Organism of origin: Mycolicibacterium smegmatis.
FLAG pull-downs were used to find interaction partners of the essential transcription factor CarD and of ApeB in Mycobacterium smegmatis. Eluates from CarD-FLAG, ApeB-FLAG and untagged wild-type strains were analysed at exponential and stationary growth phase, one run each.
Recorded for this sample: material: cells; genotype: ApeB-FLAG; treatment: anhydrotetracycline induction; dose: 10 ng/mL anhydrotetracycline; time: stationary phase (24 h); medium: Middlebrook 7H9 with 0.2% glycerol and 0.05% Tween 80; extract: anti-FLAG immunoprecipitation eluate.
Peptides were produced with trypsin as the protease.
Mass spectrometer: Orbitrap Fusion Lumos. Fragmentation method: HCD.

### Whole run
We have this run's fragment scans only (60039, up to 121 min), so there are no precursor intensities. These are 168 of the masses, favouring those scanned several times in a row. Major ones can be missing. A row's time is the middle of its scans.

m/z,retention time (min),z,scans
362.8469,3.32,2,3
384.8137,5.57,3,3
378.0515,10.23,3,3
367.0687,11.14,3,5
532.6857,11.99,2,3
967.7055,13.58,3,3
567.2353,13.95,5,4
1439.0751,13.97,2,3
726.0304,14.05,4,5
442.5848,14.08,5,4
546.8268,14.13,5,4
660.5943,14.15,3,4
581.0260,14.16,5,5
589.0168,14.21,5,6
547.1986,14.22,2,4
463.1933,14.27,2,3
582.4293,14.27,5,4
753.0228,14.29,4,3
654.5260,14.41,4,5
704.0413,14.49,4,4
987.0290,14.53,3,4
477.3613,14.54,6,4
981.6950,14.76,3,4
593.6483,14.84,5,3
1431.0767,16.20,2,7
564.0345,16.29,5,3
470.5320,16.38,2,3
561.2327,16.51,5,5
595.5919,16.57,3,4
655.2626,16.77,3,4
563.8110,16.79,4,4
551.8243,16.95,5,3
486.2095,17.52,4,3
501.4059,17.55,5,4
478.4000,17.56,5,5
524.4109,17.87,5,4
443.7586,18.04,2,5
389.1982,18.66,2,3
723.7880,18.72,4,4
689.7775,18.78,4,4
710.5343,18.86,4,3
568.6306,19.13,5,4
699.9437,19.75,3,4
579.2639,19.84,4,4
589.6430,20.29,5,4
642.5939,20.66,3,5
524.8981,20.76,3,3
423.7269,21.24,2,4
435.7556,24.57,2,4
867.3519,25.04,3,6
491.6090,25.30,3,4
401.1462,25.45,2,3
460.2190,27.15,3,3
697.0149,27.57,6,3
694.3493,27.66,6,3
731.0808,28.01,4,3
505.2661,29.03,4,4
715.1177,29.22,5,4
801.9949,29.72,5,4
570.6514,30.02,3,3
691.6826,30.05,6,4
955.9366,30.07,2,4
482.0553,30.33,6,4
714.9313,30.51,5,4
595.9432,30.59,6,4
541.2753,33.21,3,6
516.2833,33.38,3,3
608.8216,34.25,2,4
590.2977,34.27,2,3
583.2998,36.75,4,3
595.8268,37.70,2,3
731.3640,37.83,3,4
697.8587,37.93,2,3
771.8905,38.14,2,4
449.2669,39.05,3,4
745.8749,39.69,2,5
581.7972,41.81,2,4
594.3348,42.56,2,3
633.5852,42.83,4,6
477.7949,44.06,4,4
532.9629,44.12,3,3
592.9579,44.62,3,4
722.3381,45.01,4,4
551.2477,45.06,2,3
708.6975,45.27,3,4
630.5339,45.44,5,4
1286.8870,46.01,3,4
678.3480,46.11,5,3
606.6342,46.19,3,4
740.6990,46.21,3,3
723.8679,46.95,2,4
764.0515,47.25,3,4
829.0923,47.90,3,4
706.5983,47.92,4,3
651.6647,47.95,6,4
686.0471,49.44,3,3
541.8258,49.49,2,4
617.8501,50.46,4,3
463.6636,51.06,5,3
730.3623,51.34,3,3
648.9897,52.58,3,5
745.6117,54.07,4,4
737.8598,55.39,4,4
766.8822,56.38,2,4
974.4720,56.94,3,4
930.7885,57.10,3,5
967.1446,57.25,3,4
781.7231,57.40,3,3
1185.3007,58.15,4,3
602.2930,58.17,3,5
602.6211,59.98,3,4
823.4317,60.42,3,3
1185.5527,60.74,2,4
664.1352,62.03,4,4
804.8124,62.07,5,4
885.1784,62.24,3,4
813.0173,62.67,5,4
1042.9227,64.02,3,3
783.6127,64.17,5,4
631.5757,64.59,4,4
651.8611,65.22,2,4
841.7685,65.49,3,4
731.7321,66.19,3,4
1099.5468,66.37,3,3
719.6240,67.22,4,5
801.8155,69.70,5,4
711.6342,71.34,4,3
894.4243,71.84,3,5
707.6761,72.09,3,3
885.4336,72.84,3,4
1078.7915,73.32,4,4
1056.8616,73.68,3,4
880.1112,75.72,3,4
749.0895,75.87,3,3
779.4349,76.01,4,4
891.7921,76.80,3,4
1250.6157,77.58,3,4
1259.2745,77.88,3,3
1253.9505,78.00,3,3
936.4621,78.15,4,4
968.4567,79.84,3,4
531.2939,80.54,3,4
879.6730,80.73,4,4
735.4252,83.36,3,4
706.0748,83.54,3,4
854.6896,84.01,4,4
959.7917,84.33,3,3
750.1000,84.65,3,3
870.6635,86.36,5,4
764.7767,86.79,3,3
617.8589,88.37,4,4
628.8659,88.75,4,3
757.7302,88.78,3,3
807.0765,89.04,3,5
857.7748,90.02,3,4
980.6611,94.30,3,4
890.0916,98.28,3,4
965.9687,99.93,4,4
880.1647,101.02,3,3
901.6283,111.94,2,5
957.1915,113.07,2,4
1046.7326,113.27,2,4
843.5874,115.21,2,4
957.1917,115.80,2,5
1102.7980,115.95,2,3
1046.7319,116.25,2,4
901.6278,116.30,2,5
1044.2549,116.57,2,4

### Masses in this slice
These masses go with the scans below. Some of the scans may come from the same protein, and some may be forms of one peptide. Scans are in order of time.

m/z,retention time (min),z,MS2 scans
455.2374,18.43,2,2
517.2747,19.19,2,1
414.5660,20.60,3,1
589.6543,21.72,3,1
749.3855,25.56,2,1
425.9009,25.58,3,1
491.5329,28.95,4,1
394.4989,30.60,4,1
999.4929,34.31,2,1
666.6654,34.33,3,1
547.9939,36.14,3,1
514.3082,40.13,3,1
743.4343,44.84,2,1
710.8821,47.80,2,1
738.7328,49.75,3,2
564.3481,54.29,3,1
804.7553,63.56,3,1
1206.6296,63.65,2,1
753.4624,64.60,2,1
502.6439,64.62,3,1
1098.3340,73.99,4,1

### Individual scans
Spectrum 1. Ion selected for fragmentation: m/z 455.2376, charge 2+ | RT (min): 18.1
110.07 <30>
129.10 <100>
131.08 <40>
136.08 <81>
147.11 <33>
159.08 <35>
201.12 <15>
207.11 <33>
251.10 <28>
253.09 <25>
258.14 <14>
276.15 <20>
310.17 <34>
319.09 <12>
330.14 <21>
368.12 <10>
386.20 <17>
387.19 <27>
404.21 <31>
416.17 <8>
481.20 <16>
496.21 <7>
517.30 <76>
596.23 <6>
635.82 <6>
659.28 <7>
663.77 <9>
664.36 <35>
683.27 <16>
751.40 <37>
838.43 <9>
Annotated peaks: 147.11 [y1 +K] | 276.15 [y2 +E] | 404.21 [y3 +Q] | 517.30 [y4 +I] | 664.36 [y5 +F] | 751.40 [y6 +S] | 838.43 [y7 +S] | 159.08 [b2 +AS] | 129.10 [y1-H2O] | 258.14 [y2-H2O] | 386.20 [y3-H2O] | 387.19 [y3-NH3] | 131.08 [a2]
Best hit: ASSFIQEK (high, 99%)
Source protein: Oxidoreductase, 2-nitropropane dioxygenase family protein (MSMEG_6004, A0R4Z2)

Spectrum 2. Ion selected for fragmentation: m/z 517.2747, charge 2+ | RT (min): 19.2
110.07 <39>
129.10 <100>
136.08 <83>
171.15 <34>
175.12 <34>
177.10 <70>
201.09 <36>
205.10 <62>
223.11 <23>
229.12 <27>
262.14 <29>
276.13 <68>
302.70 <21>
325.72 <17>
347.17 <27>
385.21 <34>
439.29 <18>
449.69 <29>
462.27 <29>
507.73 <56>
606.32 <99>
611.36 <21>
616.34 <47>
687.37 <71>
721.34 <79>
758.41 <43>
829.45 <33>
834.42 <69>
Annotated peaks: 616.34 [y6] | 687.37 [y7 +A] | 758.41 [y8 +A] | 829.45 [y9 +A] | 205.10 [b2 +GF] | 276.13 [b3 +A] | 347.17 [b4 +A] | 129.10 [y1-H2O] | 177.10 [a2]
Best hit: GFAAAVGNAQK (fairly high, 90%)
Source protein: Oxidoreductase, 2-nitropropane dioxygenase family protein (MSMEG_6004, A0R4Z2)

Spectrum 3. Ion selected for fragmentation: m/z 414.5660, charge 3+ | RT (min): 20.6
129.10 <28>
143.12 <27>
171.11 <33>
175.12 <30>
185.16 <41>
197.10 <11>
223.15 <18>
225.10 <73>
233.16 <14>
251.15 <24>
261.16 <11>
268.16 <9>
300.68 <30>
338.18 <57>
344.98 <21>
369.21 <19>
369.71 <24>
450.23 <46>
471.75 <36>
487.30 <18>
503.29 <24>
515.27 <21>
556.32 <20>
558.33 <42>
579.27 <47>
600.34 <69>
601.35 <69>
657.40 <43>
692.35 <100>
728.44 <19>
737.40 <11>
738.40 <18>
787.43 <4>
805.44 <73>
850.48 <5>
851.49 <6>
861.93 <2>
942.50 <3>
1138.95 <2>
Annotated peaks: 175.12 [y1 +R] | 450.23 [y4 +SST] | 579.27 [y5 +E] | 692.35 [y6 +I] | 805.44 [y7 +I] | 942.50 [y8 +H] | 471.75 [y8++] | 515.27 [y9++ +S] | 787.43 [y7-H2O] | 185.16 [a2] | 338.18 [internal-LSH]
Best hit: VLSHIIESSTR (high, 99%)
Source protein: EcsC protein family protein (MSMEG_5048, A0R2B0)

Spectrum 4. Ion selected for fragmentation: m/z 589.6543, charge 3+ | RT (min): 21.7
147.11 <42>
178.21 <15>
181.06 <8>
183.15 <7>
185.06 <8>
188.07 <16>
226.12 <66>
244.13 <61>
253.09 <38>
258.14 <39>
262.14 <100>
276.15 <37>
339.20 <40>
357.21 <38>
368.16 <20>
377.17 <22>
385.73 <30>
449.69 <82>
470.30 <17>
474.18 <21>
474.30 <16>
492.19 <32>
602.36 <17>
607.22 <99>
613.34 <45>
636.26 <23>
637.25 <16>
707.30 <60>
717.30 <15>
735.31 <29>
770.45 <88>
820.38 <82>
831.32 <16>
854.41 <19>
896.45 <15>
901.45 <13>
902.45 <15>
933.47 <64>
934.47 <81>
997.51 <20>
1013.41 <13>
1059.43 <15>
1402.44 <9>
Annotated peaks: 474.30 [y4] | 602.36 [y5 +Q] | 770.45 [y7 +PA] | 385.73 [y7++] | 613.34 [b5] | 896.45 [b8 +PDA] | 997.51 [b9 +T]
Best hit: LRSQQPDATPAQIVSR (fairly high, 90%)
Source protein: EcsC protein family protein (MSMEG_5048, A0R2B0)
Probable co-eluting peptide: DKLLANMDEK (2+, m/z 588.80): 147.11 [y1] | 244.13 [b2] | 276.15 [y2] | 357.21 [b3] | 470.30 [b4] | 636.26 [y5] | 707.30 [y6] | 820.38 [y7] | 901.45 [b8] | 933.47 [y8]

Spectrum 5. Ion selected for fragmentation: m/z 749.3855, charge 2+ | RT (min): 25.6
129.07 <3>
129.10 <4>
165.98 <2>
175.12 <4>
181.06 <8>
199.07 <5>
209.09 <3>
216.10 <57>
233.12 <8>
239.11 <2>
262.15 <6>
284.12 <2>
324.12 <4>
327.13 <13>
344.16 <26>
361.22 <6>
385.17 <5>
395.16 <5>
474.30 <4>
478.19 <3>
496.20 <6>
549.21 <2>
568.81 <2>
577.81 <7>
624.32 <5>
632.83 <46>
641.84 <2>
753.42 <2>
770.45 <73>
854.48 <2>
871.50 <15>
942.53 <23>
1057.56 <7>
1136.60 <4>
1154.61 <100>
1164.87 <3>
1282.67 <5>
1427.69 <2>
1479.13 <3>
Compared with scan 4, this peptide measures about 269.18 Da lighter. Recurring here: scan 4's y4 and y7. Shifted by that mass: that scan's b5 to 344.16 (b3 here).
Annotated peaks: 175.12 [y1 +R] | 262.15 [y2 +S] | 361.22 [y3 +V] | 474.30 [y4 +I] | 770.45 [y7 +PAQ] | 871.50 [y8 +T] | 942.53 [y9 +A] | 1057.56 [y10 +D] | 1154.61 [y11 +P] | 577.81 [y11++] | 1282.67 [y12 +Q] | 641.84 [y12++] | 216.10 [b2 +SQ] | 344.16 [b3 +Q] | 753.42 [y7-NH3] | 854.48 [y8-NH3] | 1136.60 [y11-H2O] | 568.81 [y11-H2O++] | 632.83 [y12-H2O++] | 199.07 [b2-NH3] | 327.13 [b3-NH3] | 284.12 [internal-PDA] | 385.17 [internal-PDAT]
Best hit: SQQPDATPAQIVSR (high, 99%)
Source protein: EcsC protein family protein (MSMEG_5048, A0R2B0)

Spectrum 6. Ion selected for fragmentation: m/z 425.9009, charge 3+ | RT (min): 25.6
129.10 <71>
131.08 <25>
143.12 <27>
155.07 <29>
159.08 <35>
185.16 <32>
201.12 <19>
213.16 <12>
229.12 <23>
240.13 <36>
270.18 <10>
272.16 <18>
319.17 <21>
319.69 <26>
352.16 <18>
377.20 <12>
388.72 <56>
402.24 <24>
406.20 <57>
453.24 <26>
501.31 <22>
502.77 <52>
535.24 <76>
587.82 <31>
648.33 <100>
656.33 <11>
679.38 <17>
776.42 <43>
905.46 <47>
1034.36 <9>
Annotated peaks: 319.17 [y3 +GSR] | 406.20 [y4 +S] | 535.24 [y5 +E] | 648.33 [y6 +L] | 776.42 [y7 +K] | 388.72 [y7++] | 905.46 [y8 +E] | 453.24 [y8++] | 502.77 [y9++ +V] | 587.82 [y11++ +GL] | 159.08 [b2 +TG] | 272.16 [b3 +L] | 131.08 [a2] | 185.16 [internal-LV-CO] | 201.12 [internal-VE-CO] | 213.16 [internal-LV] | 229.12 [internal-VE] | 270.18 [internal-GLV]
Best hit: TGLVEKLESGSR (high, 99%)
Source protein: Oxidoreductase, 2-nitropropane dioxygenase family protein (MSMEG_6004, A0R4Z2)

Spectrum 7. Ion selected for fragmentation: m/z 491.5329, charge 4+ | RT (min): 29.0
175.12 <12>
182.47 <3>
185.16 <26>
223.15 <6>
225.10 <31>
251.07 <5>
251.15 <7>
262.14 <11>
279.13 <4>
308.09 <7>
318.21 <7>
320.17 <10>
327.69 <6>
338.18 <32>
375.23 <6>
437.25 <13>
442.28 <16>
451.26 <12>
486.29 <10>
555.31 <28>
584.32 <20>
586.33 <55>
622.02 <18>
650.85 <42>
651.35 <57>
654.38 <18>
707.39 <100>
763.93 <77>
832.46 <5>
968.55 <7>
Annotated peaks: 175.12 [y1 +R] | 442.28 [y4 +PAV] | 586.33 [y11++] | 650.85 [y12++ +E] | 707.39 [y13++ +I] | 763.93 [y14++ +I] | 832.46 [y15++ +H] | 555.31 [y15+++] | 584.32 [y16+++ +S] | 622.02 [y17+++ +L] | 437.25 [b4] | 185.16 [a2] | 223.15 [internal-HI-CO] | 225.10 [internal-SH] | 251.15 [internal-HI] | 320.17 [internal-LSH-H2O] | 338.18 [internal-LSH] | 451.26 [internal-LSHI] | 651.35 [y12++ iso1]
Best hit: VLSHIIESSTRVQAPAVR (high, 99%)
Source protein: EcsC protein family protein (MSMEG_5048, A0R2B0)

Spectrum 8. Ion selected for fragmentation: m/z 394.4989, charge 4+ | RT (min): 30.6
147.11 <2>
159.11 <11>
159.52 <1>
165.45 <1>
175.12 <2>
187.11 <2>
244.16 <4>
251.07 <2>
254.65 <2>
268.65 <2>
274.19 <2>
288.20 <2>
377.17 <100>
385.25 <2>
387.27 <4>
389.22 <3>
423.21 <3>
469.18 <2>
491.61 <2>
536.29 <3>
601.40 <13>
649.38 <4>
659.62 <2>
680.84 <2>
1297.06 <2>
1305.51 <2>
Annotated peaks: 147.11 [y1 +K] | 244.16 [y2 +P] | 423.21 [b3 +RHE] | 536.29 [b4 +I] | 268.65 [b4++] | 649.38 [b5 +L] | 389.22 [b6++ +Q]
Best hit: RHEILQLSLLKPK (fairly high, 90%)
Source protein: FeS assembly ATPase SufC (sufC, A0QX01)

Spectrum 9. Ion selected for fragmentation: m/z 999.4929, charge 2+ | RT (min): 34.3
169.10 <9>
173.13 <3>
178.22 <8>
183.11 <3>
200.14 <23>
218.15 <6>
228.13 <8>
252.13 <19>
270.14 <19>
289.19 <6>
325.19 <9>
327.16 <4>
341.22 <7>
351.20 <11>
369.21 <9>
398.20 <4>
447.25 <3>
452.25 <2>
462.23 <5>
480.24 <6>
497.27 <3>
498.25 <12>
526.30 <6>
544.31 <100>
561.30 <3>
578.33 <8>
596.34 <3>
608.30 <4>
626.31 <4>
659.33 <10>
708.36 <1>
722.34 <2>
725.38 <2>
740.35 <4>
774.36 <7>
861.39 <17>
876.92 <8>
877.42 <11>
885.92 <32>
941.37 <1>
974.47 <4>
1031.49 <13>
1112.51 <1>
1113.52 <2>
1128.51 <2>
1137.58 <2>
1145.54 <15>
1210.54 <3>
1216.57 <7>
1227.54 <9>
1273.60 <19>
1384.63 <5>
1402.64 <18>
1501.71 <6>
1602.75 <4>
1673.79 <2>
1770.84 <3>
Annotated peaks: 218.15 [y2 +AK] | 289.19 [y3 +A] | 447.25 [y5 +GT] | 544.31 [y6 +P] | 659.33 [y7 +D] | 774.36 [y8 +D] | 861.39 [y9 +S] | 974.47 [y10 +L] | 1031.49 [y11 +G] | 1145.54 [y12 +N] | 1216.57 [y13 +A] | 1273.60 [y14 +G] | 1402.64 [y15 +E] | 1501.71 [y16 +V] | 1602.75 [y17 +T] | 1673.79 [y18 +A] | 1770.84 [y19 +P] | 885.92 [y19++] | 228.13 [b2 +NL] | 325.19 [b3 +P] | 497.27 [b5 +AT] | 596.34 [b6 +V] | 725.38 [b7 +E] | 1137.58 [b12] | 526.30 [y6-H2O] | 1128.51 [y12-NH3] | 1384.63 [y15-H2O] | 876.92 [y19-H2O++] | 877.42 [y19-NH3++] | 480.24 [b5-NH3] | 578.33 [b6-H2O] | 708.36 [b7-NH3] | 200.14 [a2] | 169.10 [internal-PA] | 252.13 [internal-PAT-H2O] | 270.14 [internal-PAT] | 327.16 [internal-PGTA] | 369.21 [internal-PATV] | 398.20 [internal-PGTAA] | 498.25 [internal-PATVE]
Best hit: NLPATVEGANGLSDDPGTAAK (high, 99%)
Source protein: EcsC protein family protein (MSMEG_5048, A0R2B0)

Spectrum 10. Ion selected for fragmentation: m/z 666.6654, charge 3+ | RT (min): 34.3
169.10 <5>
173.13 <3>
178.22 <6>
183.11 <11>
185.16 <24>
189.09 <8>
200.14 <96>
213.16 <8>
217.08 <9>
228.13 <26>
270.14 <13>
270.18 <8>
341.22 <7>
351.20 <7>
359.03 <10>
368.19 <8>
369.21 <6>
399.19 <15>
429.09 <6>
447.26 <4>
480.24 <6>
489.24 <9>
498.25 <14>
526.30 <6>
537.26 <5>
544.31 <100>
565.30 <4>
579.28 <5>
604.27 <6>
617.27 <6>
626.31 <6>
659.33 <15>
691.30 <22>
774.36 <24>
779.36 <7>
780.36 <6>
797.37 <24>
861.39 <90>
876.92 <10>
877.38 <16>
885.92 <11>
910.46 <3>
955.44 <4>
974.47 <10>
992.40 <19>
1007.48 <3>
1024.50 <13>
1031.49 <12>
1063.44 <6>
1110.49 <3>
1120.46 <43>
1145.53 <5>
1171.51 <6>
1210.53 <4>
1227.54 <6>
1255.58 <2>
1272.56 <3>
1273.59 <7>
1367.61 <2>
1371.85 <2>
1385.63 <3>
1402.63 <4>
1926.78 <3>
The same neutral mass as scan 9, in a different charge state and at about the same time. Shared peaks include that scan's y8, y9, y10, y11, y12, y14, y15 and y19++.
Annotated peaks: 447.26 [y5] | 544.31 [y6 +P] | 659.33 [y7 +D] | 774.36 [y8 +D] | 861.39 [y9 +S] | 974.47 [y10 +L] | 1031.49 [y11 +G] | 1145.53 [y12 +N] | 1273.59 [y14 +GA] | 1402.63 [y15 +E] | 885.92 [y19++] | 228.13 [b2 +NL] | 1024.50 [b11] | 526.30 [y6-H2O] | 1255.58 [y14-H2O] | 876.92 [y19-H2O++] | 480.24 [b5-NH3] | 1007.48 [b11-NH3] | 200.14 [a2] | 169.10 [internal-PA] | 270.14 [internal-PAT] | 369.21 [internal-PATV] | 498.25 [internal-PATVE]
Best hit: NLPATVEGANGLSDDPGTAAK (high, 99%)
Source protein: EcsC protein family protein (MSMEG_5048, A0R2B0)
Probable co-eluting peptide: VLGADWSDAENR (2+, m/z 666.81): 213.16 [b2] | 270.18 [b3] | 341.22 [b4] | 489.24 [y4] | 604.27 [y5] | 691.30 [y6] | 877.38 [y7] | 992.40 [y8] | 1063.44 [y9] | 1120.46 [y10]

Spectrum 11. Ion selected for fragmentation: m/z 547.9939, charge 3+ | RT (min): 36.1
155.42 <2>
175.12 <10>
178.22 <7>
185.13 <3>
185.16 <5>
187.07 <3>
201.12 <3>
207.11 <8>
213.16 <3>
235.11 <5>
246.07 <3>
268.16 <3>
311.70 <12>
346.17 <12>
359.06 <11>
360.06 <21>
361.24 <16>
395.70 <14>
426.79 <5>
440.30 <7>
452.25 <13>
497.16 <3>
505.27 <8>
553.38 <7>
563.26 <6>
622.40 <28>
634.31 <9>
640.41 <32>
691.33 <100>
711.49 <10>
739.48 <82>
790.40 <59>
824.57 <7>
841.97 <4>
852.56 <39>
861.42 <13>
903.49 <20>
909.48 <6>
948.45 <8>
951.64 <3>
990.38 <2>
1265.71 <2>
Annotated peaks: 175.12 [y1 +R] | 505.27 [y4 +DSK] | 634.31 [y5 +E] | 691.33 [y6 +G] | 346.17 [y6++] | 790.40 [y7 +V] | 395.70 [y7++] | 903.49 [y8 +L] | 452.25 [y8++] | 440.30 [b4] | 553.38 [b5 +L] | 640.41 [b6 +S] | 739.48 [b7 +V] | 852.56 [b8 +L] | 426.79 [b8++] | 622.40 [b6-H2O] | 311.70 [b6-H2O++] | 361.24 [b7-H2O++] | 711.49 [a7] | 824.57 [a8] | 185.13 [internal-AL] | 185.16 [internal-LV-CO] | 187.07 [internal-GE] | 201.12 [internal-LS] | 213.16 [internal-LV]
Best hit: RALVLSVLVGEDSKR (high, 99%)
Source protein: EcsC protein family protein (MSMEG_5048, A0R2B0)

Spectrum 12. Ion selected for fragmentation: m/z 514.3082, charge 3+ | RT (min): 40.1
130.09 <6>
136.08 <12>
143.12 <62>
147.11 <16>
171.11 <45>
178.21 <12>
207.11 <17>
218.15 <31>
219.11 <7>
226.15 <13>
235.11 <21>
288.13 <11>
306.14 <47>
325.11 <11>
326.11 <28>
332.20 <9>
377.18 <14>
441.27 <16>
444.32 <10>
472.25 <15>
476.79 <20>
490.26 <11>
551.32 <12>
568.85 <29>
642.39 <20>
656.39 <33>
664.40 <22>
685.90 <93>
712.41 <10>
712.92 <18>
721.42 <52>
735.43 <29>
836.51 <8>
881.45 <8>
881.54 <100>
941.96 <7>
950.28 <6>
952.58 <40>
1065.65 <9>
Annotated peaks: 147.11 [y1 +K] | 218.15 [y2 +A] | 444.32 [y4 +LI] | 656.39 [y6 +PD] | 881.54 [y8 +PK] | 441.27 [y8++] | 952.58 [y9 +A] | 476.79 [y9++] | 1065.65 [y10 +L] | 568.85 [y11++ +A] | 642.39 [y12++ +F] | 685.90 [y13++ +S] | 721.42 [y14++ +A] | 171.11 [b2 +VA] | 130.09 [y1-NH3] | 712.41 [y14-H2O++] | 143.12 [a2] | 207.11 [internal-SF-CO] | 219.11 [internal-FA] | 226.15 [internal-PK] | 235.11 [internal-SF] | 288.13 [internal-ASF-H2O] | 306.14 [internal-ASF] | 332.20 [internal-FAL] | 377.18 [internal-ASFA] | 551.32 [internal-PKPDL] | 664.40 [internal-PKPDLI]
Best hit: VASFALAPKPDLIAK (high, 99%)
Source protein: Oxidoreductase, 2-nitropropane dioxygenase family protein (MSMEG_6004, A0R4Z2)

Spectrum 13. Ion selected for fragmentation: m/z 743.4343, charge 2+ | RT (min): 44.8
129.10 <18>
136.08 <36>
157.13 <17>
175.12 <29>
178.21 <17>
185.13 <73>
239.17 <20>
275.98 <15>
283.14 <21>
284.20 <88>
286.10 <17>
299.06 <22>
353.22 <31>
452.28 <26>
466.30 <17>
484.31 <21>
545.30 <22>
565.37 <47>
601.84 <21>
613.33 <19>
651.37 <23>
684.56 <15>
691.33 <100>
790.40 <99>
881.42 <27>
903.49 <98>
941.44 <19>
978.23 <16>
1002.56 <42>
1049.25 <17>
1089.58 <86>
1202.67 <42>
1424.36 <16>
Relative to scan 11, the neutral mass is about 156.11 Da lighter. Recurring here: scan 11's y1, y6, y7 and y8. Shifted by that mass: scan 11's b4 to 284.20 (b3 here), b6 to 484.31 (b5 here).
Annotated peaks: 175.12 [y1 +R] | 691.33 [y6] | 790.40 [y7 +V] | 903.49 [y8 +L] | 1002.56 [y9 +V] | 1089.58 [y10 +S] | 545.30 [y10++] | 1202.67 [y11 +L] | 601.84 [y11++] | 651.37 [y12++ +V] | 185.13 [b2 +AL] | 284.20 [b3 +V] | 484.31 [b5 +LS] | 466.30 [b5-H2O] | 565.37 [b6-H2O] | 157.13 [a2]
Best hit: ALVLSVLVGEDSKR (high, 99%)
Source protein: EcsC protein family protein (MSMEG_5048, A0R2B0)

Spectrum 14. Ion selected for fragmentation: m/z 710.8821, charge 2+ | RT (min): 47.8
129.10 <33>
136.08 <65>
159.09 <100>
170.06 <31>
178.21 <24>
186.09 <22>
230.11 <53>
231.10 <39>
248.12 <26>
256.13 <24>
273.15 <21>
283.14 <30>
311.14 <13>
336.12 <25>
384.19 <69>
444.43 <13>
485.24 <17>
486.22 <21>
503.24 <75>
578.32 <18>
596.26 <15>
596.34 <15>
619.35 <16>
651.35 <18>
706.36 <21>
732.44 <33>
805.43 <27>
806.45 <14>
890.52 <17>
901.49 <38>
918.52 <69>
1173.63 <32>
Annotated peaks: 248.12 [y2 +QT] | 503.24 [y5 +PSA] | 706.36 [b6] | 805.43 [b7 +V] | 918.52 [b8 +L] | 1173.63 [b11 +PSA] | 651.35 [b12++ +Q] | 230.11 [y2-H2O] | 231.10 [y2-NH3] | 485.24 [y5-H2O] | 486.22 [y5-NH3] | 578.32 [b11-H2O++] | 890.52 [a8] | 256.13 [internal-PSA] | 384.19 [internal-PSAQ] | 619.35 [internal-PATLHV] | 159.09 [imm W]
Best hit: WPATLHVLPSAQT (fairly high, 90%)
Source protein: EcsC protein family protein (MSMEG_5048, A0R2B0)

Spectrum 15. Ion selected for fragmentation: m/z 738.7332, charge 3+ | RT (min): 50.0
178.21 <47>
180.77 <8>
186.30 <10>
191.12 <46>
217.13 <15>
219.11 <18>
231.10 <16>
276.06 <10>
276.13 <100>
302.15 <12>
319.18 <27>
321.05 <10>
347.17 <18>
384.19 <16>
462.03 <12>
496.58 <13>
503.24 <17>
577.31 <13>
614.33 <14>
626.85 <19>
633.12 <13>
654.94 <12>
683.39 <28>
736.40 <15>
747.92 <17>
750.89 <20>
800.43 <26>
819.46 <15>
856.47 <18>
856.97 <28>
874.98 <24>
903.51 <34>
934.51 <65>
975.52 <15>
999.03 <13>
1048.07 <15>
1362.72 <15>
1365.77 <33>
Annotated peaks: 503.24 [y5] | 934.51 [y17++] | 219.11 [b2 +AF] | 276.13 [b3 +G] | 347.17 [b4 +A] | 1362.72 [b13] | 856.47 [b16++ +HVL] | 1048.07 [b20++] | 231.10 [y2-NH3] | 975.52 [b19-NH3++] | 191.12 [a2] | 319.18 [a4] | 384.19 [internal-PSAQ] | 856.97 [b16++ iso1]
Best hit: AFGAPPPRWPATLHVLPSAQT (fairly high, 90%)
Source protein: EcsC protein family protein (MSMEG_5048, A0R2B0)

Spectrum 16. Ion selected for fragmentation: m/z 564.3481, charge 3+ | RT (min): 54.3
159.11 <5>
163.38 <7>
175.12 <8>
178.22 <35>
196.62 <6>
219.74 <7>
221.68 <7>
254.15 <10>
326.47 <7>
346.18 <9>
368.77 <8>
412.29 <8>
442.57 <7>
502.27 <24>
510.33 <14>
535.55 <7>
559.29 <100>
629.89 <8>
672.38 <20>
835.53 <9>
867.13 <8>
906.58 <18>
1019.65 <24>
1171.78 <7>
Annotated peaks: 175.12 [y1 +R] | 346.18 [y3 +GN] | 502.27 [y5 +GV] | 559.29 [y6 +G] | 672.38 [y7 +I] | 412.29 [b4] | 835.53 [b9] | 906.58 [b10 +A] | 1019.65 [b11 +L] | 510.33 [b11++] | 254.15 [internal-PVG]
Best hit: GKLLPVGIGALIGGVGNR (fairly high, 90%)
Source protein: EcsC protein family protein (MSMEG_5048, A0R2B0)

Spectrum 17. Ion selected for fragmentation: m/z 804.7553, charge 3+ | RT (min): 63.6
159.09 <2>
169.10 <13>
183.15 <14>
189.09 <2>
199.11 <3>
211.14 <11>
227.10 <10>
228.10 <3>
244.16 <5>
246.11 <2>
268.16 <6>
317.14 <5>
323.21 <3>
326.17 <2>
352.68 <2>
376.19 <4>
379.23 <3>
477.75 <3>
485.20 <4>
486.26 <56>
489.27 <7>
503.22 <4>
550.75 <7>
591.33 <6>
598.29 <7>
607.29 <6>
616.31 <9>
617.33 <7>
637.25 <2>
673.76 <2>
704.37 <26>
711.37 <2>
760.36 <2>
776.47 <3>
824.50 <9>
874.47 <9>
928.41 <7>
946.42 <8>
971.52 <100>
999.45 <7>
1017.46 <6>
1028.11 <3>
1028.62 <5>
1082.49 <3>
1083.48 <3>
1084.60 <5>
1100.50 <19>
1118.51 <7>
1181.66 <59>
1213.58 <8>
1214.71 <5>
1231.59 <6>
Annotated peaks: 376.19 [y3 +NSR] | 489.27 [y4 +L] | 617.33 [y5 +Q] | 704.37 [y6 +S] | 874.47 [y8 +AV] | 971.52 [y9 +P] | 486.26 [y9++] | 1084.60 [y10 +L] | 1181.66 [y11 +P] | 591.33 [y11++] | 189.09 [b2 +TS] | 246.11 [b3 +G] | 317.14 [b4 +A] | 503.22 [b5 +W] | 616.31 [b6 +L] | 946.42 [b10] | 1017.46 [b11 +A] | 1118.51 [b12 +T] | 1231.59 [b13 +L] | 477.75 [y9-NH3++] | 228.10 [b3-H2O] | 928.41 [b10-H2O] | 999.45 [b11-H2O] | 1100.50 [b12-H2O] | 1213.58 [b13-H2O] | 169.10 [internal-PA] | 183.15 [internal-LP-CO] | 211.14 [internal-LP] | 268.16 [internal-PAV] | 379.23 [internal-PLPA] | 159.09 [imm W]
Best hit: TSGAWLSDGAATLPLPAVSQLNSR (high, 99%)
Source protein: EcsC protein family protein (MSMEG_5048, A0R2B0)

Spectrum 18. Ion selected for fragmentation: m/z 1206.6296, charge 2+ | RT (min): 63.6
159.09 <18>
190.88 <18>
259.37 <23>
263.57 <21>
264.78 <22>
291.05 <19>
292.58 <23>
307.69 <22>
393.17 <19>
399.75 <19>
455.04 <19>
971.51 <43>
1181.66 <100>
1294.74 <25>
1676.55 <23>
Annotated peaks: 971.51 [y9] | 1181.66 [y11 +PL] | 1294.74 [y12 +L] | 159.09 [imm W]
Best hit: TSGAWLSDGAATLPLPAVSQLNSR (low, 60%)
Source protein: EcsC protein family protein (MSMEG_5048, A0R2B0), if the peptide is right

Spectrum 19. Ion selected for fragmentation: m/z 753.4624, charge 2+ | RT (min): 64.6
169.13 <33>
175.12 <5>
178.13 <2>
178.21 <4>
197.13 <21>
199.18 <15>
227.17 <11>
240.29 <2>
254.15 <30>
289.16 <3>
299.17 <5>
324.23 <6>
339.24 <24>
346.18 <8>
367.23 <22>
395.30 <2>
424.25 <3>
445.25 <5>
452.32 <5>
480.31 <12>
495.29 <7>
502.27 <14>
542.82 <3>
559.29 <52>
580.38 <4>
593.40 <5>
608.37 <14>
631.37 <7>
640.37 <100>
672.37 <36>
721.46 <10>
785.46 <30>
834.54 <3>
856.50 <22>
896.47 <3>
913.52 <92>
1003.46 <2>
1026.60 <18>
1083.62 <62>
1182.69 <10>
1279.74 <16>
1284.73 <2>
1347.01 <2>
Against scan 16, this peptide measures about 185.11 Da lighter. Shared peaks include scan 16's y1, y3, y5, y6 and y7. Moved by the same mass: scan 16's b4 to 227.17 (b2 here), b10 to 721.46 (b8 here), b11 to 834.54 (b9 here).
Annotated peaks: 175.12 [y1 +R] | 289.16 [y2 +N] | 346.18 [y3 +G] | 445.25 [y4 +V] | 502.27 [y5 +G] | 559.29 [y6 +G] | 672.37 [y7 +I] | 785.46 [y8 +L] | 856.50 [y9 +A] | 913.52 [y10 +G] | 1026.60 [y11 +I] | 1083.62 [y12 +G] | 1182.69 [y13 +V] | 1279.74 [y14 +P] | 640.37 [y14++] | 227.17 [b2 +LL] | 324.23 [b3 +P] | 480.31 [b5 +VG] | 593.40 [b6 +I] | 721.46 [b8 +GA] | 834.54 [b9 +L] | 199.18 [a2] | 452.32 [a5] | 169.13 [internal-PV-CO] | 197.13 [internal-PV] | 254.15 [internal-PVG] | 299.17 [internal-GIGA] | 367.23 [internal-LPVG] | 424.25 [internal-PVGIG] | 495.29 [internal-PVGIGA]
Best hit: LLPVGIGALIGGVGNR (high, 99%)
Source protein: EcsC protein family protein (MSMEG_5048, A0R2B0)

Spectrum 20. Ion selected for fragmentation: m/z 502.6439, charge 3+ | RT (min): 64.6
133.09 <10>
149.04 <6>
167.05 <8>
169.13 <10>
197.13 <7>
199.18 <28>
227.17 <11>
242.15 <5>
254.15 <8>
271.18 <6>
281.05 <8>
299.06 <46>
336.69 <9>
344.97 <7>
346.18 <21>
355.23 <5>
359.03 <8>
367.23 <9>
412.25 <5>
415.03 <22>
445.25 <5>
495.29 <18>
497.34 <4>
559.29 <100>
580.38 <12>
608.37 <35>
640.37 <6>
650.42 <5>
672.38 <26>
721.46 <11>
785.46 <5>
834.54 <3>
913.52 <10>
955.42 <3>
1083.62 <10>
The same neutral mass as scan 19, at another charge and at about the same time. Recurring here: scan 19's y3, y4, y6, y7, y8, y10, y12 and y14++.
Annotated peaks: 346.18 [y3 +GNR] | 445.25 [y4 +V] | 559.29 [y6 +GG] | 672.38 [y7 +I] | 336.69 [y7++] | 785.46 [y8 +L] | 913.52 [y10 +GA] | 1083.62 [y12 +GI] | 640.37 [y14++ +PV] | 227.17 [b2 +LL] | 650.42 [b7] | 721.46 [b8 +A] | 834.54 [b9 +L] | 199.18 [a2] | 169.13 [internal-PV-CO] | 197.13 [internal-PV] | 242.15 [internal-IGA] | 254.15 [internal-PVG] | 355.23 [internal-IGAL] | 367.23 [internal-LPVG] | 495.29 [internal-PVGIGA]
Best hit: LLPVGIGALIGGVGNR (high, 99%)
Source protein: EcsC protein family protein (MSMEG_5048, A0R2B0)

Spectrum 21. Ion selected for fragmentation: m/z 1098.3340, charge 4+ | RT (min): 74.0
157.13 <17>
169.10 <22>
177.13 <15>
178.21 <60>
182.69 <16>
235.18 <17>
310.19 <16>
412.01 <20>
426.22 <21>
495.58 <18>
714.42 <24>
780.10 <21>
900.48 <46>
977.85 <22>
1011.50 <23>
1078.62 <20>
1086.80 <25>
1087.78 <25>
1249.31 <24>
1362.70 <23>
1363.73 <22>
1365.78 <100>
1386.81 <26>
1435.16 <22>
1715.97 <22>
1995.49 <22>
Annotated peaks: no ion series assigned
Best hit: unknown

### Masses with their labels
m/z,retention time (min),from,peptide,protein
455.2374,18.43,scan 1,ASSFIQEK,"Oxidoreductase, 2-nitropropane dioxygenase family protein (A0R4Z2)"
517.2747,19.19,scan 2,GFAAAVGNAQK,"Oxidoreductase, 2-nitropropane dioxygenase family protein (A0R4Z2)"
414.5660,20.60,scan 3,VLSHIIESSTR,EcsC protein family protein (A0R2B0)
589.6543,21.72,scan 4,LRSQQPDATPAQIVSR,EcsC protein family protein (A0R2B0)
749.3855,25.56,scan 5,SQQPDATPAQIVSR,EcsC protein family protein (A0R2B0)
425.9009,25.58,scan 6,TGLVEKLESGSR,"Oxidoreductase, 2-nitropropane dioxygenase family protein (A0R4Z2)"
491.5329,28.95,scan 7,VLSHIIESSTRVQAPAVR,EcsC protein family protein (A0R2B0)
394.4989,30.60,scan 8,RHEILQLSLLKPK,sufC
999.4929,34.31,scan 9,NLPATVEGANGLSDDPGTAAK,EcsC protein family protein (A0R2B0)
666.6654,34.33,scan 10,NLPATVEGANGLSDDPGTAAK,EcsC protein family protein (A0R2B0)
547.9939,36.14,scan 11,RALVLSVLVGEDSKR,EcsC protein family protein (A0R2B0)
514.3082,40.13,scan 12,VASFALAPKPDLIAK,"Oxidoreductase, 2-nitropropane dioxygenase family protein (A0R4Z2)"
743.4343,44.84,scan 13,ALVLSVLVGEDSKR,EcsC protein family protein (A0R2B0)
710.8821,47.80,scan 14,WPATLHVLPSAQT,EcsC protein family protein (A0R2B0)
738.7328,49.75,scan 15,AFGAPPPRWPATLHVLPSAQT,EcsC protein family protein (A0R2B0)
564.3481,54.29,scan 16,GKLLPVGIGALIGGVGNR,EcsC protein family protein (A0R2B0)
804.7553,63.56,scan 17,TSGAWLSDGAATLPLPAVSQLNSR,EcsC protein family protein (A0R2B0)
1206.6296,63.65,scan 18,TSGAWLSDGAATLPLPAVSQLNSR (uncertain),"EcsC protein family protein (A0R2B0), if the peptide is right"
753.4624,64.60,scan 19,LLPVGIGALIGGVGNR,EcsC protein family protein (A0R2B0)
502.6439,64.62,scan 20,LLPVGIGALIGGVGNR,EcsC protein family protein (A0R2B0)
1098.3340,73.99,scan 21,unlabelled,-

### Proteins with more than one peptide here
- Scans 1, 2, 6 and 12: 4 peptides of Oxidoreductase, 2-nitropropane dioxygenase family protein (MSMEG_6004, A0R4Z2). These scans cover residues 94-108, 240-251, 254-264 and 351-358 of its 358 residues.
- Scans 3, 4, 5, 7, 9, 10, 11, 13, 14, 15, 16, 17, 19 and 20: 12 peptides of EcsC protein family protein (MSMEG_5048, A0R2B0). These scans cover residues 10-48, 54-69, 136-150, 161-184, 203-220 and 233-253 of its 253 residues. Scan 18 may belong here too.